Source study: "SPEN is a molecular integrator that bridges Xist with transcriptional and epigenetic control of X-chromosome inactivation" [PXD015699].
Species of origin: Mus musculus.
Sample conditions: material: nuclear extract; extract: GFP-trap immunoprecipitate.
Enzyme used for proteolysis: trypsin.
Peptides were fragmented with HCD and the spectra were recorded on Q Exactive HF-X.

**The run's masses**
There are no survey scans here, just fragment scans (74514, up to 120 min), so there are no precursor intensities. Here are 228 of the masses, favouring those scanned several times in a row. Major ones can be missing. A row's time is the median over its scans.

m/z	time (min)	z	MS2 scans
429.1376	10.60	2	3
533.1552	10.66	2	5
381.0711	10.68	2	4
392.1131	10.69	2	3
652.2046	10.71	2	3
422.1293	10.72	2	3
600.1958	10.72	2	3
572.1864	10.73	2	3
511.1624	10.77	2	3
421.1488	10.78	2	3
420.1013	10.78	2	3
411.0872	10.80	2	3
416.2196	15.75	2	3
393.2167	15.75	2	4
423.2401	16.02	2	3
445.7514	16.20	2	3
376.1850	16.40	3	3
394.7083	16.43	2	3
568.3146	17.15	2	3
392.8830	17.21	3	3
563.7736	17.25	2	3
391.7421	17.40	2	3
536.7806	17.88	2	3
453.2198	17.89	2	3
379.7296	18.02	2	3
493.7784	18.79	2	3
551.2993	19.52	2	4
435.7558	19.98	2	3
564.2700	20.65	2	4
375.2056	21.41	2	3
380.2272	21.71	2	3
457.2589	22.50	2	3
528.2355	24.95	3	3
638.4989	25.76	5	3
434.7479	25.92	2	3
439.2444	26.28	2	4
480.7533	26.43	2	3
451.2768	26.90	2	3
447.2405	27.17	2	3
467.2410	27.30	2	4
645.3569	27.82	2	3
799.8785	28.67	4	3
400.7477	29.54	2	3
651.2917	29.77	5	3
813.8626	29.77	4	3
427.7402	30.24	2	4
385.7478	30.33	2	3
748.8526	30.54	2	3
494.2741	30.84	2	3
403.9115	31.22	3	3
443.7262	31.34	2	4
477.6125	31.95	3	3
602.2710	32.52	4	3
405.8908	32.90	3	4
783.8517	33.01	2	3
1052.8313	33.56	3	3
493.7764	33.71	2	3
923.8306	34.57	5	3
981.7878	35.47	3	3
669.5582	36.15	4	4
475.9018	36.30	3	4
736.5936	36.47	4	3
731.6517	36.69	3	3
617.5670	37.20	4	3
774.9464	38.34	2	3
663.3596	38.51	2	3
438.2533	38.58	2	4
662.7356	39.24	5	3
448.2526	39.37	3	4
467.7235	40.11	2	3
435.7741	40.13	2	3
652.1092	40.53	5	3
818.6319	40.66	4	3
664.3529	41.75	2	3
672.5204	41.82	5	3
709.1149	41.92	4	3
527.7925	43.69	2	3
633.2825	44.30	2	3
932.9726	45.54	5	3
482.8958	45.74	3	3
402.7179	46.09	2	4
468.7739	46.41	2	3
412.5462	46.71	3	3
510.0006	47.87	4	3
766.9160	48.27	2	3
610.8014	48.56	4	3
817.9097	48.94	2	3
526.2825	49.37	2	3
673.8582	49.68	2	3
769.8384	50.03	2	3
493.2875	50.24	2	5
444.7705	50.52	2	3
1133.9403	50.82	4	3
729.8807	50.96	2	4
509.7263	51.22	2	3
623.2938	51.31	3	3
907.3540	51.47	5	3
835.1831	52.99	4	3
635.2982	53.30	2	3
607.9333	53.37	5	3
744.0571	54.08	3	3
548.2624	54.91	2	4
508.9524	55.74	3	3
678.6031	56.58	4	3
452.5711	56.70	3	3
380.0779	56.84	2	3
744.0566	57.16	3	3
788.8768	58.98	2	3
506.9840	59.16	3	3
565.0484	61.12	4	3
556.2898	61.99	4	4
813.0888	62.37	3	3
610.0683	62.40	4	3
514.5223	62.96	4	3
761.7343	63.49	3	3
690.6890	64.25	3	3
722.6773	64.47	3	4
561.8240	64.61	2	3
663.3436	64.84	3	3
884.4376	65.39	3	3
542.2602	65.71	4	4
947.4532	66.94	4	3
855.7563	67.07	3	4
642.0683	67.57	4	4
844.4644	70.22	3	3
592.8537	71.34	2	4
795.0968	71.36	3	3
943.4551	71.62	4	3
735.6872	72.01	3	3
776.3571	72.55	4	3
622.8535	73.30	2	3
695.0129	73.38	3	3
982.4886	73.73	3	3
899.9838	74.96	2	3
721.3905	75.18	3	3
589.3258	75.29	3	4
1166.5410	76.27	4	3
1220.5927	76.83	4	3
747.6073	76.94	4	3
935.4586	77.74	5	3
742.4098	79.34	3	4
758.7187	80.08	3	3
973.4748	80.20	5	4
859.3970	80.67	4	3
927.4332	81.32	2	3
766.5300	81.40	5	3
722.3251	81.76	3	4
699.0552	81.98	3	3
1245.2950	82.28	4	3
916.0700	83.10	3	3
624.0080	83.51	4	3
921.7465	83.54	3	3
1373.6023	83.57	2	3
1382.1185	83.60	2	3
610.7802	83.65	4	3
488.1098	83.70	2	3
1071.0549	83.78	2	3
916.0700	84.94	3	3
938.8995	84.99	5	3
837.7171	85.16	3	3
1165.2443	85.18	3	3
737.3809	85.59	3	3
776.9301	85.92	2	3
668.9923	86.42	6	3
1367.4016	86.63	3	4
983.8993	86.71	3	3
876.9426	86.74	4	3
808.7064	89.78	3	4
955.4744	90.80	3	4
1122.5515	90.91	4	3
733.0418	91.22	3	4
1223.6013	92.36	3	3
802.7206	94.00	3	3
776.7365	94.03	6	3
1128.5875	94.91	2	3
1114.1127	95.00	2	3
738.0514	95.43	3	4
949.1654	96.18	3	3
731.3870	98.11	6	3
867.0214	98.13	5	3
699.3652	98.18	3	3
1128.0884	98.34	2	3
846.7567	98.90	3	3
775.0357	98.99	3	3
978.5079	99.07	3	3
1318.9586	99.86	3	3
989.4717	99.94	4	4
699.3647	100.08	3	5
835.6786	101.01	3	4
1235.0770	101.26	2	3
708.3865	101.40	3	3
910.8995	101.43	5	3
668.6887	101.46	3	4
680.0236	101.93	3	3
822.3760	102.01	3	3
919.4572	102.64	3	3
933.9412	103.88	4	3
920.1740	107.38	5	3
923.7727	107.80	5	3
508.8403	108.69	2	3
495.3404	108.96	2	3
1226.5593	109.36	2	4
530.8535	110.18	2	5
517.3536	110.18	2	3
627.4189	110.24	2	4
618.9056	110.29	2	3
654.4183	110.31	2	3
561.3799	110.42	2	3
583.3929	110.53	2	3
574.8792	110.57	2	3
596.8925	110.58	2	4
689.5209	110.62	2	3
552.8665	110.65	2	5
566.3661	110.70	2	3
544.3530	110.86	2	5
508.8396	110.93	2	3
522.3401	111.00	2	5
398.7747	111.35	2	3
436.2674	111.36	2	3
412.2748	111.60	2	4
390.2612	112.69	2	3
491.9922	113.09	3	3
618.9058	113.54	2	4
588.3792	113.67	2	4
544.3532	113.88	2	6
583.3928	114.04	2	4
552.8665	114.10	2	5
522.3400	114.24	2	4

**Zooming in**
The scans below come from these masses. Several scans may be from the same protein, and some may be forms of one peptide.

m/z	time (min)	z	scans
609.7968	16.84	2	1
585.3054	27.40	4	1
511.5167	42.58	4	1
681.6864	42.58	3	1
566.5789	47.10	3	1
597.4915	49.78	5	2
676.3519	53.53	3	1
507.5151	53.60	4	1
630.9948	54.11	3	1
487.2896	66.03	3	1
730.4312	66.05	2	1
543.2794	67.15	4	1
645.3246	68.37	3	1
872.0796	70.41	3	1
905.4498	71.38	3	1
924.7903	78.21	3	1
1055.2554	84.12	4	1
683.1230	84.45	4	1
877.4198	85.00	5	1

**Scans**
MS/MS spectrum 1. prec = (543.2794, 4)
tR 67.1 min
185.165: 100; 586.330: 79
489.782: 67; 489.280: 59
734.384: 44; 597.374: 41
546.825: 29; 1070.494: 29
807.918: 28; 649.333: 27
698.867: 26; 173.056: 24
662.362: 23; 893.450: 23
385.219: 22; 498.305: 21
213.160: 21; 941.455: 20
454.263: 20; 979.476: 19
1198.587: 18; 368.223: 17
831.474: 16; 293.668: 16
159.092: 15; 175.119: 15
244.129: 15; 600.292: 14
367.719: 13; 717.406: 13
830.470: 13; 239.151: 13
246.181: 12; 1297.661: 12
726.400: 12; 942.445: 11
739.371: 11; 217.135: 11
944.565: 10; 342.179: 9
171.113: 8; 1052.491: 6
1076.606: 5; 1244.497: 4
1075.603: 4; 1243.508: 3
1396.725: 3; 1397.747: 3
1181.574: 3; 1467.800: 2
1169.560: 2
Potential peptides: {"VIGDGNFAVVKECVDRYTGK": "99%"}
Source protein: Serine/threonine-protein kinase DCLK2 (Dclk2, Q6PGN3)
Matched peaks: 185.17 (a2), 734.38 (y13²⁺), 1070.49 (y9), 807.92 (y14²⁺), 649.33 (y11²⁺), 698.87 (y12²⁺), 893.45 (y16²⁺), 213.16 (b2), 941.46 (y8), 979.48 (y18²⁺), 1198.59 (y10), 1297.66 (y11), 942.45 (y17-NH3²⁺), 739.37 (y6), 1052.49 (y9-H2O), 1396.73 (y12), 1181.57 (y10-NH3)
Probably co-isolated: RLDLVHTAALMLDKNNLVK/4 at m/z 541.81, with 246.18 (y2), 385.22 (b3), 498.31 (b4), 597.37 (b5), 830.47 (y7)

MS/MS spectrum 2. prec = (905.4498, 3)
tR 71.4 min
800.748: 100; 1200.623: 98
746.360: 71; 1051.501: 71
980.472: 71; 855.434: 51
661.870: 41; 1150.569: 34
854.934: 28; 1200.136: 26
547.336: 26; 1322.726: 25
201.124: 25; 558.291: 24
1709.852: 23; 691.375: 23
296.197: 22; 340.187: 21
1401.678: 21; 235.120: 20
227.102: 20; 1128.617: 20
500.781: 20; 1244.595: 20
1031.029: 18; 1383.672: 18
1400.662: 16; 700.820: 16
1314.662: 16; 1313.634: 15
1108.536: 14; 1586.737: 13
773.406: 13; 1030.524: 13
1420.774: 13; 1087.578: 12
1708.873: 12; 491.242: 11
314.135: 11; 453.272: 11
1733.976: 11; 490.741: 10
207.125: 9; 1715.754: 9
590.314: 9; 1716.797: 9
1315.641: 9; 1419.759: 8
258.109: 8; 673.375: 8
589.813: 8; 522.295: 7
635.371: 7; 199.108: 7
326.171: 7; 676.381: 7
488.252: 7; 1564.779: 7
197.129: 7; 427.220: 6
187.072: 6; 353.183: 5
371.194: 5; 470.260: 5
Potential peptides: {"KVTSLDELLEGESYVCASNEPFRK": "90%"}
Source protein: Serine/threonine-protein kinase DCLK2 (Dclk2, Q6PGN3)
Matched peaks: 1051.50 (y9), 1150.57 (y10), 547.34 (y4), 1128.62 (b10), 1400.66 (y12), 1313.63 (y11), 1586.74 (y14), 773.41 (b7), 676.38 (y5), 1564.78 (b14)
Probably co-isolated: ISIPELLTHPYVQIQPHPGSQMAR/3 at m/z 904.81, with 201.12 (b2), 746.36 (y7), 980.47 (y9), 1108.54 (y10), 1708.87 (y15)

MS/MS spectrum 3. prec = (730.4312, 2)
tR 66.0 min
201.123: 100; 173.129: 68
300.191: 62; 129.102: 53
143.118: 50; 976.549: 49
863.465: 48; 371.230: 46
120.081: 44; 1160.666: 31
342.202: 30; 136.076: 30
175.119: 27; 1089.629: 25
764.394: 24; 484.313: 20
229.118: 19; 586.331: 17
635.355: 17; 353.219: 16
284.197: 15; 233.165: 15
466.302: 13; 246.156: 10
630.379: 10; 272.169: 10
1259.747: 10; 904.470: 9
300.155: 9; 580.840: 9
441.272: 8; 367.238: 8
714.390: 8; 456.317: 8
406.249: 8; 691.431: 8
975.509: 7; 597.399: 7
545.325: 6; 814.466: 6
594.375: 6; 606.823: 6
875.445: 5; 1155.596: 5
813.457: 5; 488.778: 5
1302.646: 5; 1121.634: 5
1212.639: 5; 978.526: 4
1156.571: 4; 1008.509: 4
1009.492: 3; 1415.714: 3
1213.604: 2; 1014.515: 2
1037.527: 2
Potential peptides: {"SLVALLVETQMKK": "99%"}
Source protein: SWI/SNF complex subunit SMARCC1 (Smarcc1, P97496) (or a close relative)
Matched peaks: 201.12 (b2), 173.13 (a2), 300.19 (b3), 129.10 (y1-H2O), 976.55 (y8), 863.47 (y7), 371.23 (b4), 1160.67 (y10), 342.20 (internal LVE), 1089.63 (y9), 764.39 (y6), 484.31 (b5), 229.12 (internal VE), 635.36 (y5), 353.22 (b4-H2O), 284.20 (internal LVA), 466.30 (b5-H2O), 630.38 (y11²⁺), 1259.75 (y11), 580.84 (y10²⁺), 456.32 (a5), 406.25 (y3), 597.40 (b6), 545.33 (y9²⁺), 488.78 (y8²⁺)

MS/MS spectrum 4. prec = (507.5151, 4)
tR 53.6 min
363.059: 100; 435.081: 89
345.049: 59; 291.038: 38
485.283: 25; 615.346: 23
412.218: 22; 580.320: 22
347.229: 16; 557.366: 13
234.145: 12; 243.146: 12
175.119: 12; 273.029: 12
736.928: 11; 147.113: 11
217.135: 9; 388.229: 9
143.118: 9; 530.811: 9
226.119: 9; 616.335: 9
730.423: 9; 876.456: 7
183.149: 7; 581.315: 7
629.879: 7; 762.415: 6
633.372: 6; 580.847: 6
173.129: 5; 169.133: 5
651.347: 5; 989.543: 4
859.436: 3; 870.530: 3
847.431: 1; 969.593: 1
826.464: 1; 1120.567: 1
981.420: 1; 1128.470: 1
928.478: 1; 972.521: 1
Potential peptides: {"SPQVPAAQQMLNFPEKNK": "99%"}
Source protein: SWI/SNF complex subunit SMARCC1 (Smarcc1, P97496)
Matched peaks: 615.35 (y5), 412.22 (b4), 243.15 (y2-H2O), 147.11 (y1), 876.46 (y7), 762.42 (y6), 651.35 (b7), 989.54 (y8), 859.44 (y7-NH3), 972.52 (y8-NH3)
Probably co-isolated: LDKEKLPVHVVVDPILSK/4 at m/z 508.06, with 234.15 (y2), 347.23 (y3), 557.37 (y5), 870.53 (y8), 969.59 (y9)

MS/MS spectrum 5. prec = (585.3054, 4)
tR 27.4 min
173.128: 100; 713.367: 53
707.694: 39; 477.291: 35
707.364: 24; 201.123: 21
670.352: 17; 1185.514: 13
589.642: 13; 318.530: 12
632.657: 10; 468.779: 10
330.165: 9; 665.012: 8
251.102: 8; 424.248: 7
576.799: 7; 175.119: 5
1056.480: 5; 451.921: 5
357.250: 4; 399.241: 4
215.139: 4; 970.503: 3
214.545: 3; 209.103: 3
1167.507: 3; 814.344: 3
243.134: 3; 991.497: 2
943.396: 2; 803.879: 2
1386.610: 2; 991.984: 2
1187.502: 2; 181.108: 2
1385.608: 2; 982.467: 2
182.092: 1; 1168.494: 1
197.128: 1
Potential peptides: {"SIELEHFEERDKRPRPGSR": "90%"}
Source protein: Serine/threonine-protein kinase DCLK2 (Dclk2, Q6PGN3)
Matched peaks: 173.13 (a2), 713.37 (y17³⁺), 477.29 (y8²⁺), 201.12 (b2), 670.35 (y16³⁺), 318.53 (y8³⁺), 632.66 (y15³⁺), 468.78 (y8-NH3²⁺), 330.17 (b3), 175.12 (y1), 451.92 (y11³⁺), 215.14 (internal IE-CO), 243.13 (internal IE)

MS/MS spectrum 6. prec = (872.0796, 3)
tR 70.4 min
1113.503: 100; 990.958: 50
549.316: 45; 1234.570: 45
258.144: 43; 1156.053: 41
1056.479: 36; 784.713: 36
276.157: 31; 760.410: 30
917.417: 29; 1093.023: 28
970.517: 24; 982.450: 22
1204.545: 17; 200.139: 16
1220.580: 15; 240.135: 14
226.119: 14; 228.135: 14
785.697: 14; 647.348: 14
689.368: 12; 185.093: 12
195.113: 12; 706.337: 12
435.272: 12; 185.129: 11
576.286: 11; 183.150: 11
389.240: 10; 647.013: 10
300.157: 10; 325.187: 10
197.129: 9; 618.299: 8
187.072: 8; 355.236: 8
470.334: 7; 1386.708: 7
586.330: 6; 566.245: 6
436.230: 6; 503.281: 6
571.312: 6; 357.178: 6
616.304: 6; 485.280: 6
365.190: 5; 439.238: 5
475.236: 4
Potential peptides: {"FDLQNPSRMDRNVEMFMNIEK": "90%"}
Source protein: SWI/SNF complex subunit SMARCC1 (Smarcc1, P97496)
Matched peaks: 1113.50 (b18²⁺), 990.96 (b16²⁺), 1234.57 (b20²⁺), 258.14 (y2-H2O), 1056.48 (b17²⁺), 784.71 (y19³⁺), 276.16 (y2), 917.42 (b15²⁺), 982.45 (b16-NH3²⁺), 1204.55 (b10), 200.14 (internal NI-CO), 228.14 (internal NI), 185.09 (internal PS), 389.24 (y3), 618.30 (b5), 503.28 (y4), 357.18 (internal DLQ), 616.30 (y5-H2O), 485.28 (y4-H2O)

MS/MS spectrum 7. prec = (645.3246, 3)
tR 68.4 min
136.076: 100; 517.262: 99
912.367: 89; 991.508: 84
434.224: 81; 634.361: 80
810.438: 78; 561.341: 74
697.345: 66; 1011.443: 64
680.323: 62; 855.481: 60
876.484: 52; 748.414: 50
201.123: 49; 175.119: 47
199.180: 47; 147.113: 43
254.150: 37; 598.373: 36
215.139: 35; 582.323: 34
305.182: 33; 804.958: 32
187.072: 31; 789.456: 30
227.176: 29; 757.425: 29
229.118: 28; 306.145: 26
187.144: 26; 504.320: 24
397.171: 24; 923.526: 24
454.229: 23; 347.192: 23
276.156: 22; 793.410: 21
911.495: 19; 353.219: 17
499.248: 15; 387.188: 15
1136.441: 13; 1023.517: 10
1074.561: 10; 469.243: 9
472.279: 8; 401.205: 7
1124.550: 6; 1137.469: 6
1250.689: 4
Potential peptides: {"DIKPENLLVCEYPDGTK": "99%"}
Source protein: Serine/threonine-protein kinase DCLK2 (Dclk2, Q6PGN3)
Matched peaks: 136.08 (Imm-Y), 517.26 (y5), 912.37 (y8), 810.44 (b7), 697.35 (b6), 1011.44 (y9), 680.32 (y6), 201.12 (a2), 199.18 (internal LL-CO), 147.11 (y1), 305.18 (y3), 227.18 (internal LL), 229.12 (b2), 923.53 (b8), 454.23 (internal PENL), 793.41 (b7-NH3), 499.25 (y5-H2O), 469.24 (internal KPEN)

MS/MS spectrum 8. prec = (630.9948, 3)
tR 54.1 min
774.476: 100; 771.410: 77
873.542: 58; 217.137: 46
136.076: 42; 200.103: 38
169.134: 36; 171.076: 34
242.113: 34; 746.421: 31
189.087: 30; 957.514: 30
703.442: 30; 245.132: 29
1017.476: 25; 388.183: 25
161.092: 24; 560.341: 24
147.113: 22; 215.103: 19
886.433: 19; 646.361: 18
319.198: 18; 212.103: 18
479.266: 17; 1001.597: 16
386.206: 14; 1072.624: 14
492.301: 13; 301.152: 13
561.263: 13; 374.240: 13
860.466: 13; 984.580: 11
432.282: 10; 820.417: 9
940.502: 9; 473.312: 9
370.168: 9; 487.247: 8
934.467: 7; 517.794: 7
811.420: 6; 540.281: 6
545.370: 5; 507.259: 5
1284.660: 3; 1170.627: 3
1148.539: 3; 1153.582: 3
Potential peptides: {"VDYTKNVNPNWSVNIK": "99%"}
Source protein: Serine/threonine-protein kinase DCLK2 (Dclk2, Q6PGN3)
Matched peaks: 136.08 (Imm-Y), 746.42 (y6), 957.51 (y8), 560.34 (y5), 147.11 (y1), 215.10 (b2), 479.27 (y8²⁺), 301.15 (internal SVN), 374.24 (y3), 860.47 (y7), 820.42 (b7), 940.50 (y8-NH3), 473.31 (y4), 934.47 (b8), 507.26 (b9-H2O²⁺), 1284.66 (y11), 1170.63 (y10)
Probably co-isolated: STAQVAASLLATK/2 at m/z 630.86, with 189.09 (b2), 319.20 (y3), 388.18 (b4), 432.28 (y4), 545.37 (y5), 774.48 (y8), 873.54 (y9), 1001.60 (y10)

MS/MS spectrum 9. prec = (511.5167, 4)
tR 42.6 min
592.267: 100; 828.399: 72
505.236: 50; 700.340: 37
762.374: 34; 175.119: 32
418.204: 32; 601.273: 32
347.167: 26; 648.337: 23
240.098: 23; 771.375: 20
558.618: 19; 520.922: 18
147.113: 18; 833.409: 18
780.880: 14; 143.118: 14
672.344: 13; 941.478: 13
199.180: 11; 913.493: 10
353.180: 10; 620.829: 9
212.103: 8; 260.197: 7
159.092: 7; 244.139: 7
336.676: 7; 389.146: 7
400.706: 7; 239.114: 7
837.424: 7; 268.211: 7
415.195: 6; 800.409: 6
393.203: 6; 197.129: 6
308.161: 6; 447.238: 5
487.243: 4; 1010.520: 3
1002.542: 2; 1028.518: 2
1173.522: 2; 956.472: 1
Potential peptides: {"QQLLTERQNFHMEQLK": "99%"}
Source protein: SWI/SNF complex subunit SMARCC1 (Smarcc1, P97496)
Matched peaks: 828.40 (b13²⁺), 648.34 (y5), 240.10 (b2-NH3), 558.62 (y13³⁺), 520.92 (y12³⁺), 147.11 (y1), 780.88 (y12²⁺), 353.18 (b3-NH3), 620.83 (b10-H2O²⁺), 260.20 (y2), 389.15 (internal MEQ), 239.11 (b2-H2O), 837.42 (y13²⁺), 393.20 (y6²⁺), 487.24 (y11³⁺)

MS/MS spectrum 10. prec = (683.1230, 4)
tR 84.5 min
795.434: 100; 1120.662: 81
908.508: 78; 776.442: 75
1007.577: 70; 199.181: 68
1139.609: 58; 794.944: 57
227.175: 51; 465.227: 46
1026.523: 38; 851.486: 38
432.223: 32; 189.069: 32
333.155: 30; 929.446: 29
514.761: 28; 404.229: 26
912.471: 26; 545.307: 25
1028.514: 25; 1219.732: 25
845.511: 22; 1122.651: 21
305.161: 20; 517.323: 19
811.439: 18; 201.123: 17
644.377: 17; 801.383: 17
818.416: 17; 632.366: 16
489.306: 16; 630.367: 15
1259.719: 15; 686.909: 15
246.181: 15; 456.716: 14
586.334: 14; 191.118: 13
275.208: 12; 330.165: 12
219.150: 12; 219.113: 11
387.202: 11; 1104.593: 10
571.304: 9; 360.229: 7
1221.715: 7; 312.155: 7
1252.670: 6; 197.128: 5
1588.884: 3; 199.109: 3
Potential peptides: {"KTAHSFEQVLTDITEAIKLDSGVVK": "90%"}
Source protein: Serine/threonine-protein kinase DCLK2 (Dclk2, Q6PGN3)
Matched peaks: 794.94 (y15²⁺), 465.23 (b8²⁺), 851.49 (y16²⁺), 929.45 (b8), 514.76 (b9²⁺), 1028.51 (b9), 845.51 (y8), 801.38 (b7), 489.31 (y5), 630.37 (y12²⁺), 1259.72 (y12), 686.91 (y13²⁺), 246.18 (y2), 456.72 (b8-NH3²⁺), 330.17 (internal LTD), 571.30 (b10²⁺), 312.16 (internal LTD-H2O), 1588.88 (y15)

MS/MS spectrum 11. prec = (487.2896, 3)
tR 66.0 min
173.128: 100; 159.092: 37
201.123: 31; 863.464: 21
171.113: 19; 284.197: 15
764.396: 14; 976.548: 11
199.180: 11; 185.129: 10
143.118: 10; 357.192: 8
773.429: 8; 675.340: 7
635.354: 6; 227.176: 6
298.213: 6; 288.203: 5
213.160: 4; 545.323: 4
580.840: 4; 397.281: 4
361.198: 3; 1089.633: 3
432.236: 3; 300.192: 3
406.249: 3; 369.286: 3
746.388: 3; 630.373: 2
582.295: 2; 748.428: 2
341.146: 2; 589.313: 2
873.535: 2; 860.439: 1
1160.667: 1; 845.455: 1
The same neutral mass as scan 3, in a different charge state and at about the same time. Recurring here: scan 3's y6, y7, y8, y9, y9²⁺, y10, y10²⁺ and y11²⁺.
Potential peptides: {"SLVALLVETQMKK": "99%"}
Source protein: SWI/SNF complex subunit SMARCC1 (Smarcc1, P97496) (or a close relative)
Matched peaks: 173.13 (a2), 201.12 (b2), 863.46 (y7), 171.11 (internal VA), 284.20 (internal LVA), 764.40 (y6), 976.55 (y8), 199.18 (internal LL-CO), 185.13 (internal AL), 143.12 (internal VA-CO), 635.35 (y5), 227.18 (internal LL), 298.21 (internal ALL), 213.16 (internal LV), 545.32 (y9²⁺), 580.84 (y10²⁺), 397.28 (internal LVAL), 1089.63 (y9), 432.24 (y7²⁺), 300.19 (b3), 406.25 (y3), 746.39 (y6-H2O), 630.37 (y11²⁺), 1160.67 (y10), 845.46 (y7-H2O)

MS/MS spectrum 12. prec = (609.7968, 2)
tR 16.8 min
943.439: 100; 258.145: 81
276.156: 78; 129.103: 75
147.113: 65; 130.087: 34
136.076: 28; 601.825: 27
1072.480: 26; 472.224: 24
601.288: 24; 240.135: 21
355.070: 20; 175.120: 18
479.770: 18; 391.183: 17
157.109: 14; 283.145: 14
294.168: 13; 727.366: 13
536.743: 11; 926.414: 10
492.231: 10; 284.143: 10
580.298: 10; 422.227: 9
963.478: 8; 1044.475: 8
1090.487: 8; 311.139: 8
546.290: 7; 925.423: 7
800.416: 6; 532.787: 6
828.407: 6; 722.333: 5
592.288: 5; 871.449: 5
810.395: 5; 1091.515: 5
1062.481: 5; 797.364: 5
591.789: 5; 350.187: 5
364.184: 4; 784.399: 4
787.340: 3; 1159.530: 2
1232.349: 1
Potential peptides: {"RHQGTFTDEK": "99%"}
Source protein: SWI/SNF complex subunit SMARCC1 (Smarcc1, P97496)
Matched peaks: 943.44 (b8), 258.15 (y2-H2O), 276.16 (y2), 129.10 (y1-H2O), 147.11 (y1), 130.09 (y1-NH3), 1072.48 (b9), 472.22 (b8²⁺), 601.29 (precursor-NH3²⁺), 391.18 (y3), 294.17 (b2), 727.37 (b6), 536.74 (b9²⁺), 926.41 (b8-NH3), 492.23 (y4), 580.30 (b5), 422.23 (b3), 1044.48 (y9-H2O), 925.42 (y8), 800.42 (a7), 828.41 (b7), 722.33 (y6-H2O), 810.40 (b7-H2O), 1062.48 (y9), 797.36 (y7), 364.18 (b6²⁺)

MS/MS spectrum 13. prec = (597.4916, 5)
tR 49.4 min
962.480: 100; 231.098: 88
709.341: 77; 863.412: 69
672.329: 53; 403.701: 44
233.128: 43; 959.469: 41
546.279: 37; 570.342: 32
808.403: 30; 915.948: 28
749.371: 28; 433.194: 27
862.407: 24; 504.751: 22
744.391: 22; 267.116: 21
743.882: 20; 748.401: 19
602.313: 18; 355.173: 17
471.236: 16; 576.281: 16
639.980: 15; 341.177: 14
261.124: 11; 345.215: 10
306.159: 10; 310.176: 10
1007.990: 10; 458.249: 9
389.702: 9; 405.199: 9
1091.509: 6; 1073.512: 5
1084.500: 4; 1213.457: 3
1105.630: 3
Potential peptides: {"ASHHIYPYPSSQEDEEWLRPVMRR": "90%"}
Source protein: SWI/SNF complex subunit SMARCC1 (Smarcc1, P97496)
Matched peaks: 709.34 (b6), 672.33 (y16³⁺), 403.70 (b7²⁺), 233.13 (internal YP-CO), 959.47 (y15²⁺), 546.28 (b5), 808.40 (y12²⁺), 915.95 (y14²⁺), 433.19 (b4), 743.88 (y11²⁺), 355.17 (b6²⁺), 639.98 (y15³⁺), 261.12 (internal YP), 1007.99 (y16²⁺), 405.20 (a4)

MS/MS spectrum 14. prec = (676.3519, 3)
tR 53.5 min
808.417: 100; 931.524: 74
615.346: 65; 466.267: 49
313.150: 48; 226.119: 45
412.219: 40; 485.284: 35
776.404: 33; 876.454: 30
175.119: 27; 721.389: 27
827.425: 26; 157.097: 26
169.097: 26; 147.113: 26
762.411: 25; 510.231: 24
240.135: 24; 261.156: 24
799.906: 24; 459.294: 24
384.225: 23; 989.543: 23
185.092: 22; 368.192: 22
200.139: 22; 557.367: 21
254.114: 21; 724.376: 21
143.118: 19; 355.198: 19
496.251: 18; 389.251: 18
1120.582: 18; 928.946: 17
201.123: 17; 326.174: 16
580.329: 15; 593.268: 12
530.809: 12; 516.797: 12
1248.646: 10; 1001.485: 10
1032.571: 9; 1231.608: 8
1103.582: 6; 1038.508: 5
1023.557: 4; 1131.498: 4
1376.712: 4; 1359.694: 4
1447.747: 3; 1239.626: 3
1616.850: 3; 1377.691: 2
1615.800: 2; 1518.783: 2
Same neutral mass as scan 4, at another charge and at about the same time. Recurring here: that scan's b4, y1, y5, y6, y7 and y8.
Potential peptides: {"SPQVPAAQQMLNFPEKNK": "99%"}
Source protein: SWI/SNF complex subunit SMARCC1 (Smarcc1, P97496)
Matched peaks: 808.42 (y14²⁺), 615.35 (y5), 313.15 (b3), 226.12 (internal PQ), 412.22 (b4), 876.45 (y7), 157.10 (a2), 169.10 (internal PA), 147.11 (y1), 762.41 (y6), 240.14 (internal PAA), 261.16 (y2), 799.91 (y14-NH3²⁺), 384.23 (a4), 989.54 (y8), 185.09 (b2), 368.19 (internal PAAQ), 724.38 (y12²⁺), 355.20 (internal PEK), 496.25 (internal PAAQQ), 389.25 (y3), 1120.58 (y9), 1248.65 (y10), 1231.61 (y10-NH3), 1038.51 (b10), 1376.71 (y11), 1447.75 (y12), 1518.78 (y13)

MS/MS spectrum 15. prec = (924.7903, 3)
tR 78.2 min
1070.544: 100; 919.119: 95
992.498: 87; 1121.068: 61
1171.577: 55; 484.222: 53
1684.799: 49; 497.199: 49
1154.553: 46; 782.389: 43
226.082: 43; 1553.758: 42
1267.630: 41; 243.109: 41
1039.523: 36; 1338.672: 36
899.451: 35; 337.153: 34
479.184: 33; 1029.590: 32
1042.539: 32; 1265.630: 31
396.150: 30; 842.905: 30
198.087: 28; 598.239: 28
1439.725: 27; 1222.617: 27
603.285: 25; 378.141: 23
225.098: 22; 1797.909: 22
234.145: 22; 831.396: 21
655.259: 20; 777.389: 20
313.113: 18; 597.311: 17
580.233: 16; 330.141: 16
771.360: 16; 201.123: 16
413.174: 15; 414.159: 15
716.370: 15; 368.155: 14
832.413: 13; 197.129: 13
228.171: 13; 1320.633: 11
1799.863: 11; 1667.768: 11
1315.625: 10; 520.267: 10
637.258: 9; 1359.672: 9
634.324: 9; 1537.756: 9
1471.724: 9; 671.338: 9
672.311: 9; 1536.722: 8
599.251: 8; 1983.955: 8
Potential peptides: {"QNSTTTGVSVIMNTALDKEGQIFCSK": "99%"}
Source protein: Serine/threonine-protein kinase DCLK2 (Dclk2, Q6PGN3)
Matched peaks: 1070.54 (y20²⁺), 919.12 (precursor-NH3³⁺), 992.50 (y18²⁺), 1121.07 (y21²⁺), 1171.58 (y22²⁺), 484.22 (y4), 1684.80 (y15), 1154.55 (y10), 782.39 (y7), 226.08 (b2-NH3), 1553.76 (y14), 1267.63 (y11), 243.11 (b2), 1039.52 (y9), 1338.67 (y12), 899.45 (y16²⁺), 337.15 (y3), 1265.63 (y24²⁺), 842.91 (y15²⁺), 1439.73 (y13), 225.10 (b2-H2O), 1797.91 (y16), 234.15 (y2), 777.39 (y14²⁺), 313.11 (b3-NH3), 597.31 (y5), 330.14 (b3), 771.36 (b8-H2O), 413.17 (b4-H2O), 414.16 (b4-NH3), 1667.77 (y15-NH3), 1315.63 (b13-H2O), 520.27 (y9²⁺), 634.32 (y11²⁺), 1536.72 (y14-NH3), 1983.96 (y18)

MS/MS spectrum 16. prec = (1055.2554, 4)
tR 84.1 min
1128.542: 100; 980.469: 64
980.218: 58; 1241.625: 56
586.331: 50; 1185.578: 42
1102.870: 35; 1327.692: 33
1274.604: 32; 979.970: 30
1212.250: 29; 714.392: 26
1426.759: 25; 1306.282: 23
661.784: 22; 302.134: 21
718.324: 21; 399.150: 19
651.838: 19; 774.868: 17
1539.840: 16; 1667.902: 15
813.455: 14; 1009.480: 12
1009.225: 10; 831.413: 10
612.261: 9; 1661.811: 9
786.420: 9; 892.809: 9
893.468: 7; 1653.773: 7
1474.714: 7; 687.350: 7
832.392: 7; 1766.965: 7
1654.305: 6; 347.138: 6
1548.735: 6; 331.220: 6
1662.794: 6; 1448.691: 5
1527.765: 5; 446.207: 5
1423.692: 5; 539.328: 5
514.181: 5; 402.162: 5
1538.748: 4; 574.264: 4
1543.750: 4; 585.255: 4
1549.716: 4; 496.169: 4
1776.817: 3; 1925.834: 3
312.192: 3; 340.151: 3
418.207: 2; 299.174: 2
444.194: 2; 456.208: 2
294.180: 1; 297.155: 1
Potential peptides: {"SVDPGEDNVTEQTNHIIIPSYASWFDYNCIHVIERR": "60%"}
Source protein: SWI/SNF complex subunit SMARCC1 (Smarcc1, P97496), if the peptide is right
Matched peaks: 1128.54 (y18²⁺), 980.47 (y33⁴⁺ 2nd isotope), 980.22 (y33⁴⁺ isotope), 1241.63 (y20²⁺), 979.97 (y33⁴⁺), 1306.28 (y33³⁺), 302.13 (b3), 399.15 (internal DPGE), 651.84 (y10²⁺), 612.26 (internal PGEDNV), 331.22 (y2), 1423.69 (y23²⁺), 585.26 (b6), 456.21 (b5)

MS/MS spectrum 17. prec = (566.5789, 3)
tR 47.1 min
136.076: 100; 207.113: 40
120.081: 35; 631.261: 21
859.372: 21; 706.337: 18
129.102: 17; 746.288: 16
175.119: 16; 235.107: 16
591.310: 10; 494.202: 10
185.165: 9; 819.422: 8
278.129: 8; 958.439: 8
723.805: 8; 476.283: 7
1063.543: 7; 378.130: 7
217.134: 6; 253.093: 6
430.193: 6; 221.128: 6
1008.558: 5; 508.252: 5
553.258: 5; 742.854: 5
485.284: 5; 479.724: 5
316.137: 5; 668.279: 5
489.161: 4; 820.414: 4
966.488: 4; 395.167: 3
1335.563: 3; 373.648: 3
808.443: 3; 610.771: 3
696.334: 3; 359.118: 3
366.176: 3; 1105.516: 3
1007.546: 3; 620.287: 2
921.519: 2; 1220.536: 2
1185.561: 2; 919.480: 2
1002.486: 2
Potential peptides: {"YAQDDFVLDHSECR": "99%"}
Source protein: Serine/threonine-protein kinase DCLK2 (Dclk2, Q6PGN3)
Matched peaks: 136.08 (Imm-Y), 207.11 (a2), 120.08 (Imm-F), 631.26 (y5), 859.37 (y7), 746.29 (y6), 175.12 (y1), 235.11 (b2), 494.20 (y4), 278.13 (y2), 958.44 (y8), 723.81 (y12-NH3²⁺), 378.13 (internal DDF), 253.09 (internal DH), 430.19 (y7²⁺), 553.26 (y9²⁺), 479.72 (y8²⁺), 316.14 (y5²⁺), 668.28 (y11²⁺), 1335.56 (y11), 373.65 (y6²⁺), 610.77 (y10²⁺), 359.12 (internal QDD), 366.18 (internal LDH), 1105.52 (y9), 1220.54 (y10)
Probably co-isolated: AADHLKPFLDDSTLR/3 at m/z 566.97, with 395.17 (b4), 476.28 (y4), 508.25 (b5), 591.31 (y5), 706.34 (y6), 819.42 (y7), 966.49 (y8), 1063.54 (y9)

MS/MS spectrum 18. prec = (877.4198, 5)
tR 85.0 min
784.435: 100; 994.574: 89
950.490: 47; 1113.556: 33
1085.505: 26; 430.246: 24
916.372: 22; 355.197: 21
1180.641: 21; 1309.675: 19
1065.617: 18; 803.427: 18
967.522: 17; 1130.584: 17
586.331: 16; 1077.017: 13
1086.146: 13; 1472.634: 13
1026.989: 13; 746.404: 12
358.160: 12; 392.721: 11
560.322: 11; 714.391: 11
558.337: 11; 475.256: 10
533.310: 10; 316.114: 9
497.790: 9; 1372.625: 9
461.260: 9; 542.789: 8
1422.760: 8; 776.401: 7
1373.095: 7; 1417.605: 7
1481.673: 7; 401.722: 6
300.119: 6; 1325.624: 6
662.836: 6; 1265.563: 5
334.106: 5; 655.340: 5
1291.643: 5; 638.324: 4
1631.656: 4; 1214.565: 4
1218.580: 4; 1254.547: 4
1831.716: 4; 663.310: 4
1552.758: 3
Potential peptides: {"QVLVHWGFYPDSYDTWVHSNDVDAEIEDAPIPEKPWK": "90%"}
Source protein: SWI/SNF complex subunit SMARCC1 (Smarcc1, P97496)
Matched peaks: 784.44 (y6), 994.57 (y8), 950.49 (b8-NH3), 1113.56 (b9-NH3), 430.25 (y3), 355.20 (internal PEK), 1180.64 (y10), 1309.68 (y11), 1065.62 (y9), 803.43 (b7-NH3), 967.52 (b8), 1130.58 (b9), 1077.02 (y19²⁺), 1472.63 (b25-NH3²⁺), 746.40 (b6-NH3), 358.16 (internal IED), 392.72 (y6²⁺), 560.32 (b5-NH3), 558.34 (y4), 475.26 (b8-H2O²⁺), 533.31 (y9²⁺), 316.11 (internal DAE), 497.79 (y8²⁺), 1372.63 (b23-NH3²⁺), 1422.76 (y12), 776.40 (y13²⁺), 401.72 (b7-H2O²⁺), 300.12 (internal PDS), 1325.62 (b11-NH3), 662.84 (b11-H2O²⁺), 1265.56 (b21-NH3²⁺), 655.34 (y11²⁺), 1291.64 (y11-H2O), 663.31 (b11-NH3²⁺)

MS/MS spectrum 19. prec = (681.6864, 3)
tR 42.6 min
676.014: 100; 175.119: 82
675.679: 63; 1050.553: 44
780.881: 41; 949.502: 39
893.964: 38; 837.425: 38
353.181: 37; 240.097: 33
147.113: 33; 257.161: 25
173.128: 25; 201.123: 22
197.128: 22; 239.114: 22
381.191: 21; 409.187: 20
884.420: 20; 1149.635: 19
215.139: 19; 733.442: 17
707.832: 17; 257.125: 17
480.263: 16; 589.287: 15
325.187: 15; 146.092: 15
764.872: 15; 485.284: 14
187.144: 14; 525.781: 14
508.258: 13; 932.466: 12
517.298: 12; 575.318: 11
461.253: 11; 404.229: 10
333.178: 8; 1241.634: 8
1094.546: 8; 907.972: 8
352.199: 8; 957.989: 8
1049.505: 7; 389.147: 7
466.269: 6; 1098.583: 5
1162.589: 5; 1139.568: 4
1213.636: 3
Same neutral mass as scan 9, in a different charge state and at about the same time. Shared peaks include scan 9's y1, y12²⁺ and y13²⁺.
Potential peptides: {"QQLLTERQNFHMEQLK": "90%"}
Source protein: SWI/SNF complex subunit SMARCC1 (Smarcc1, P97496)
Matched peaks: 676.01 (precursor-NH3³⁺), 675.68 (precursor-H2O³⁺), 780.88 (y12²⁺), 893.96 (y14²⁺), 837.43 (y13²⁺), 353.18 (b3-NH3), 240.10 (b2-NH3), 147.11 (y1), 197.13 (internal LT-H2O), 239.11 (b2-H2O), 215.14 (internal LT), 257.13 (b2), 187.14 (internal LT-CO), 932.47 (y7), 517.30 (y4), 1241.63 (b10-NH3), 352.20 (b3-H2O), 957.99 (y15²⁺), 389.15 (internal MEQ), 466.27 (b4-NH3)

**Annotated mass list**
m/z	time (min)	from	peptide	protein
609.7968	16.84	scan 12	RHQGTFTDEK	Smarcc1
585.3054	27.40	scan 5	SIELEHFEERDKRPRPGSR	Dclk2
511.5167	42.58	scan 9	QQLLTERQNFHMEQLK	Smarcc1
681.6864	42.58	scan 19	QQLLTERQNFHMEQLK	Smarcc1
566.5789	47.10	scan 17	YAQDDFVLDHSECR	Dclk2
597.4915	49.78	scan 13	ASHHIYPYPSSQEDEEWLRPVMRR	Smarcc1
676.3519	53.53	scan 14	SPQVPAAQQMLNFPEKNK	Smarcc1
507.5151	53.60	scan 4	SPQVPAAQQMLNFPEKNK	Smarcc1
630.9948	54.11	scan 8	VDYTKNVNPNWSVNIK	Dclk2
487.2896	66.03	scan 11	SLVALLVETQMKK	Smarcc1 (or a close relative)
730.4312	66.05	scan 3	SLVALLVETQMKK	Smarcc1 (or a close relative)
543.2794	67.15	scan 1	VIGDGNFAVVKECVDRYTGK	Dclk2
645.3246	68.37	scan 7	DIKPENLLVCEYPDGTK	Dclk2
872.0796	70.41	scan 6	FDLQNPSRMDRNVEMFMNIEK	Smarcc1
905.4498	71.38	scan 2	KVTSLDELLEGESYVCASNEPFRK	Dclk2
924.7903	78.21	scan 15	QNSTTTGVSVIMNTALDKEGQIFCSK	Dclk2
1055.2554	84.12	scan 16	SVDPGEDNVTEQTNHIIIPSYASWFDYNCIHVIERR (uncertain)	Smarcc1, if the peptide is right
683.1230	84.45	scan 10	KTAHSFEQVLTDITEAIKLDSGVVK	Dclk2
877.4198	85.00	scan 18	QVLVHWGFYPDSYDTWVHSNDVDAEIEDAPIPEKPWK	Smarcc1

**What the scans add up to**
- Scans 1, 2, 5, 7, 8, 10, 15 and 17: 8 peptides of Serine/threonine-protein kinase DCLK2 (Dclk2, Q6PGN3). These scans cover residues 6-24, 131-170, 218-242, 275-288, 398-417, 514-530 and 679-704 of its 756 residues.
- Scans 3, 4, 6, 9, 11, 12, 13, 14, 18 and 19: 7 peptides of SWI/SNF complex subunit SMARCC1 (Smarcc1, P97496). These scans cover residues 136-156, 189-198, 201-224, 227-263, 572-589, 893-905 and 932-947 of its 1104 residues. 1 of the peptides could also come from a close relative. Scan 16 may belong here too.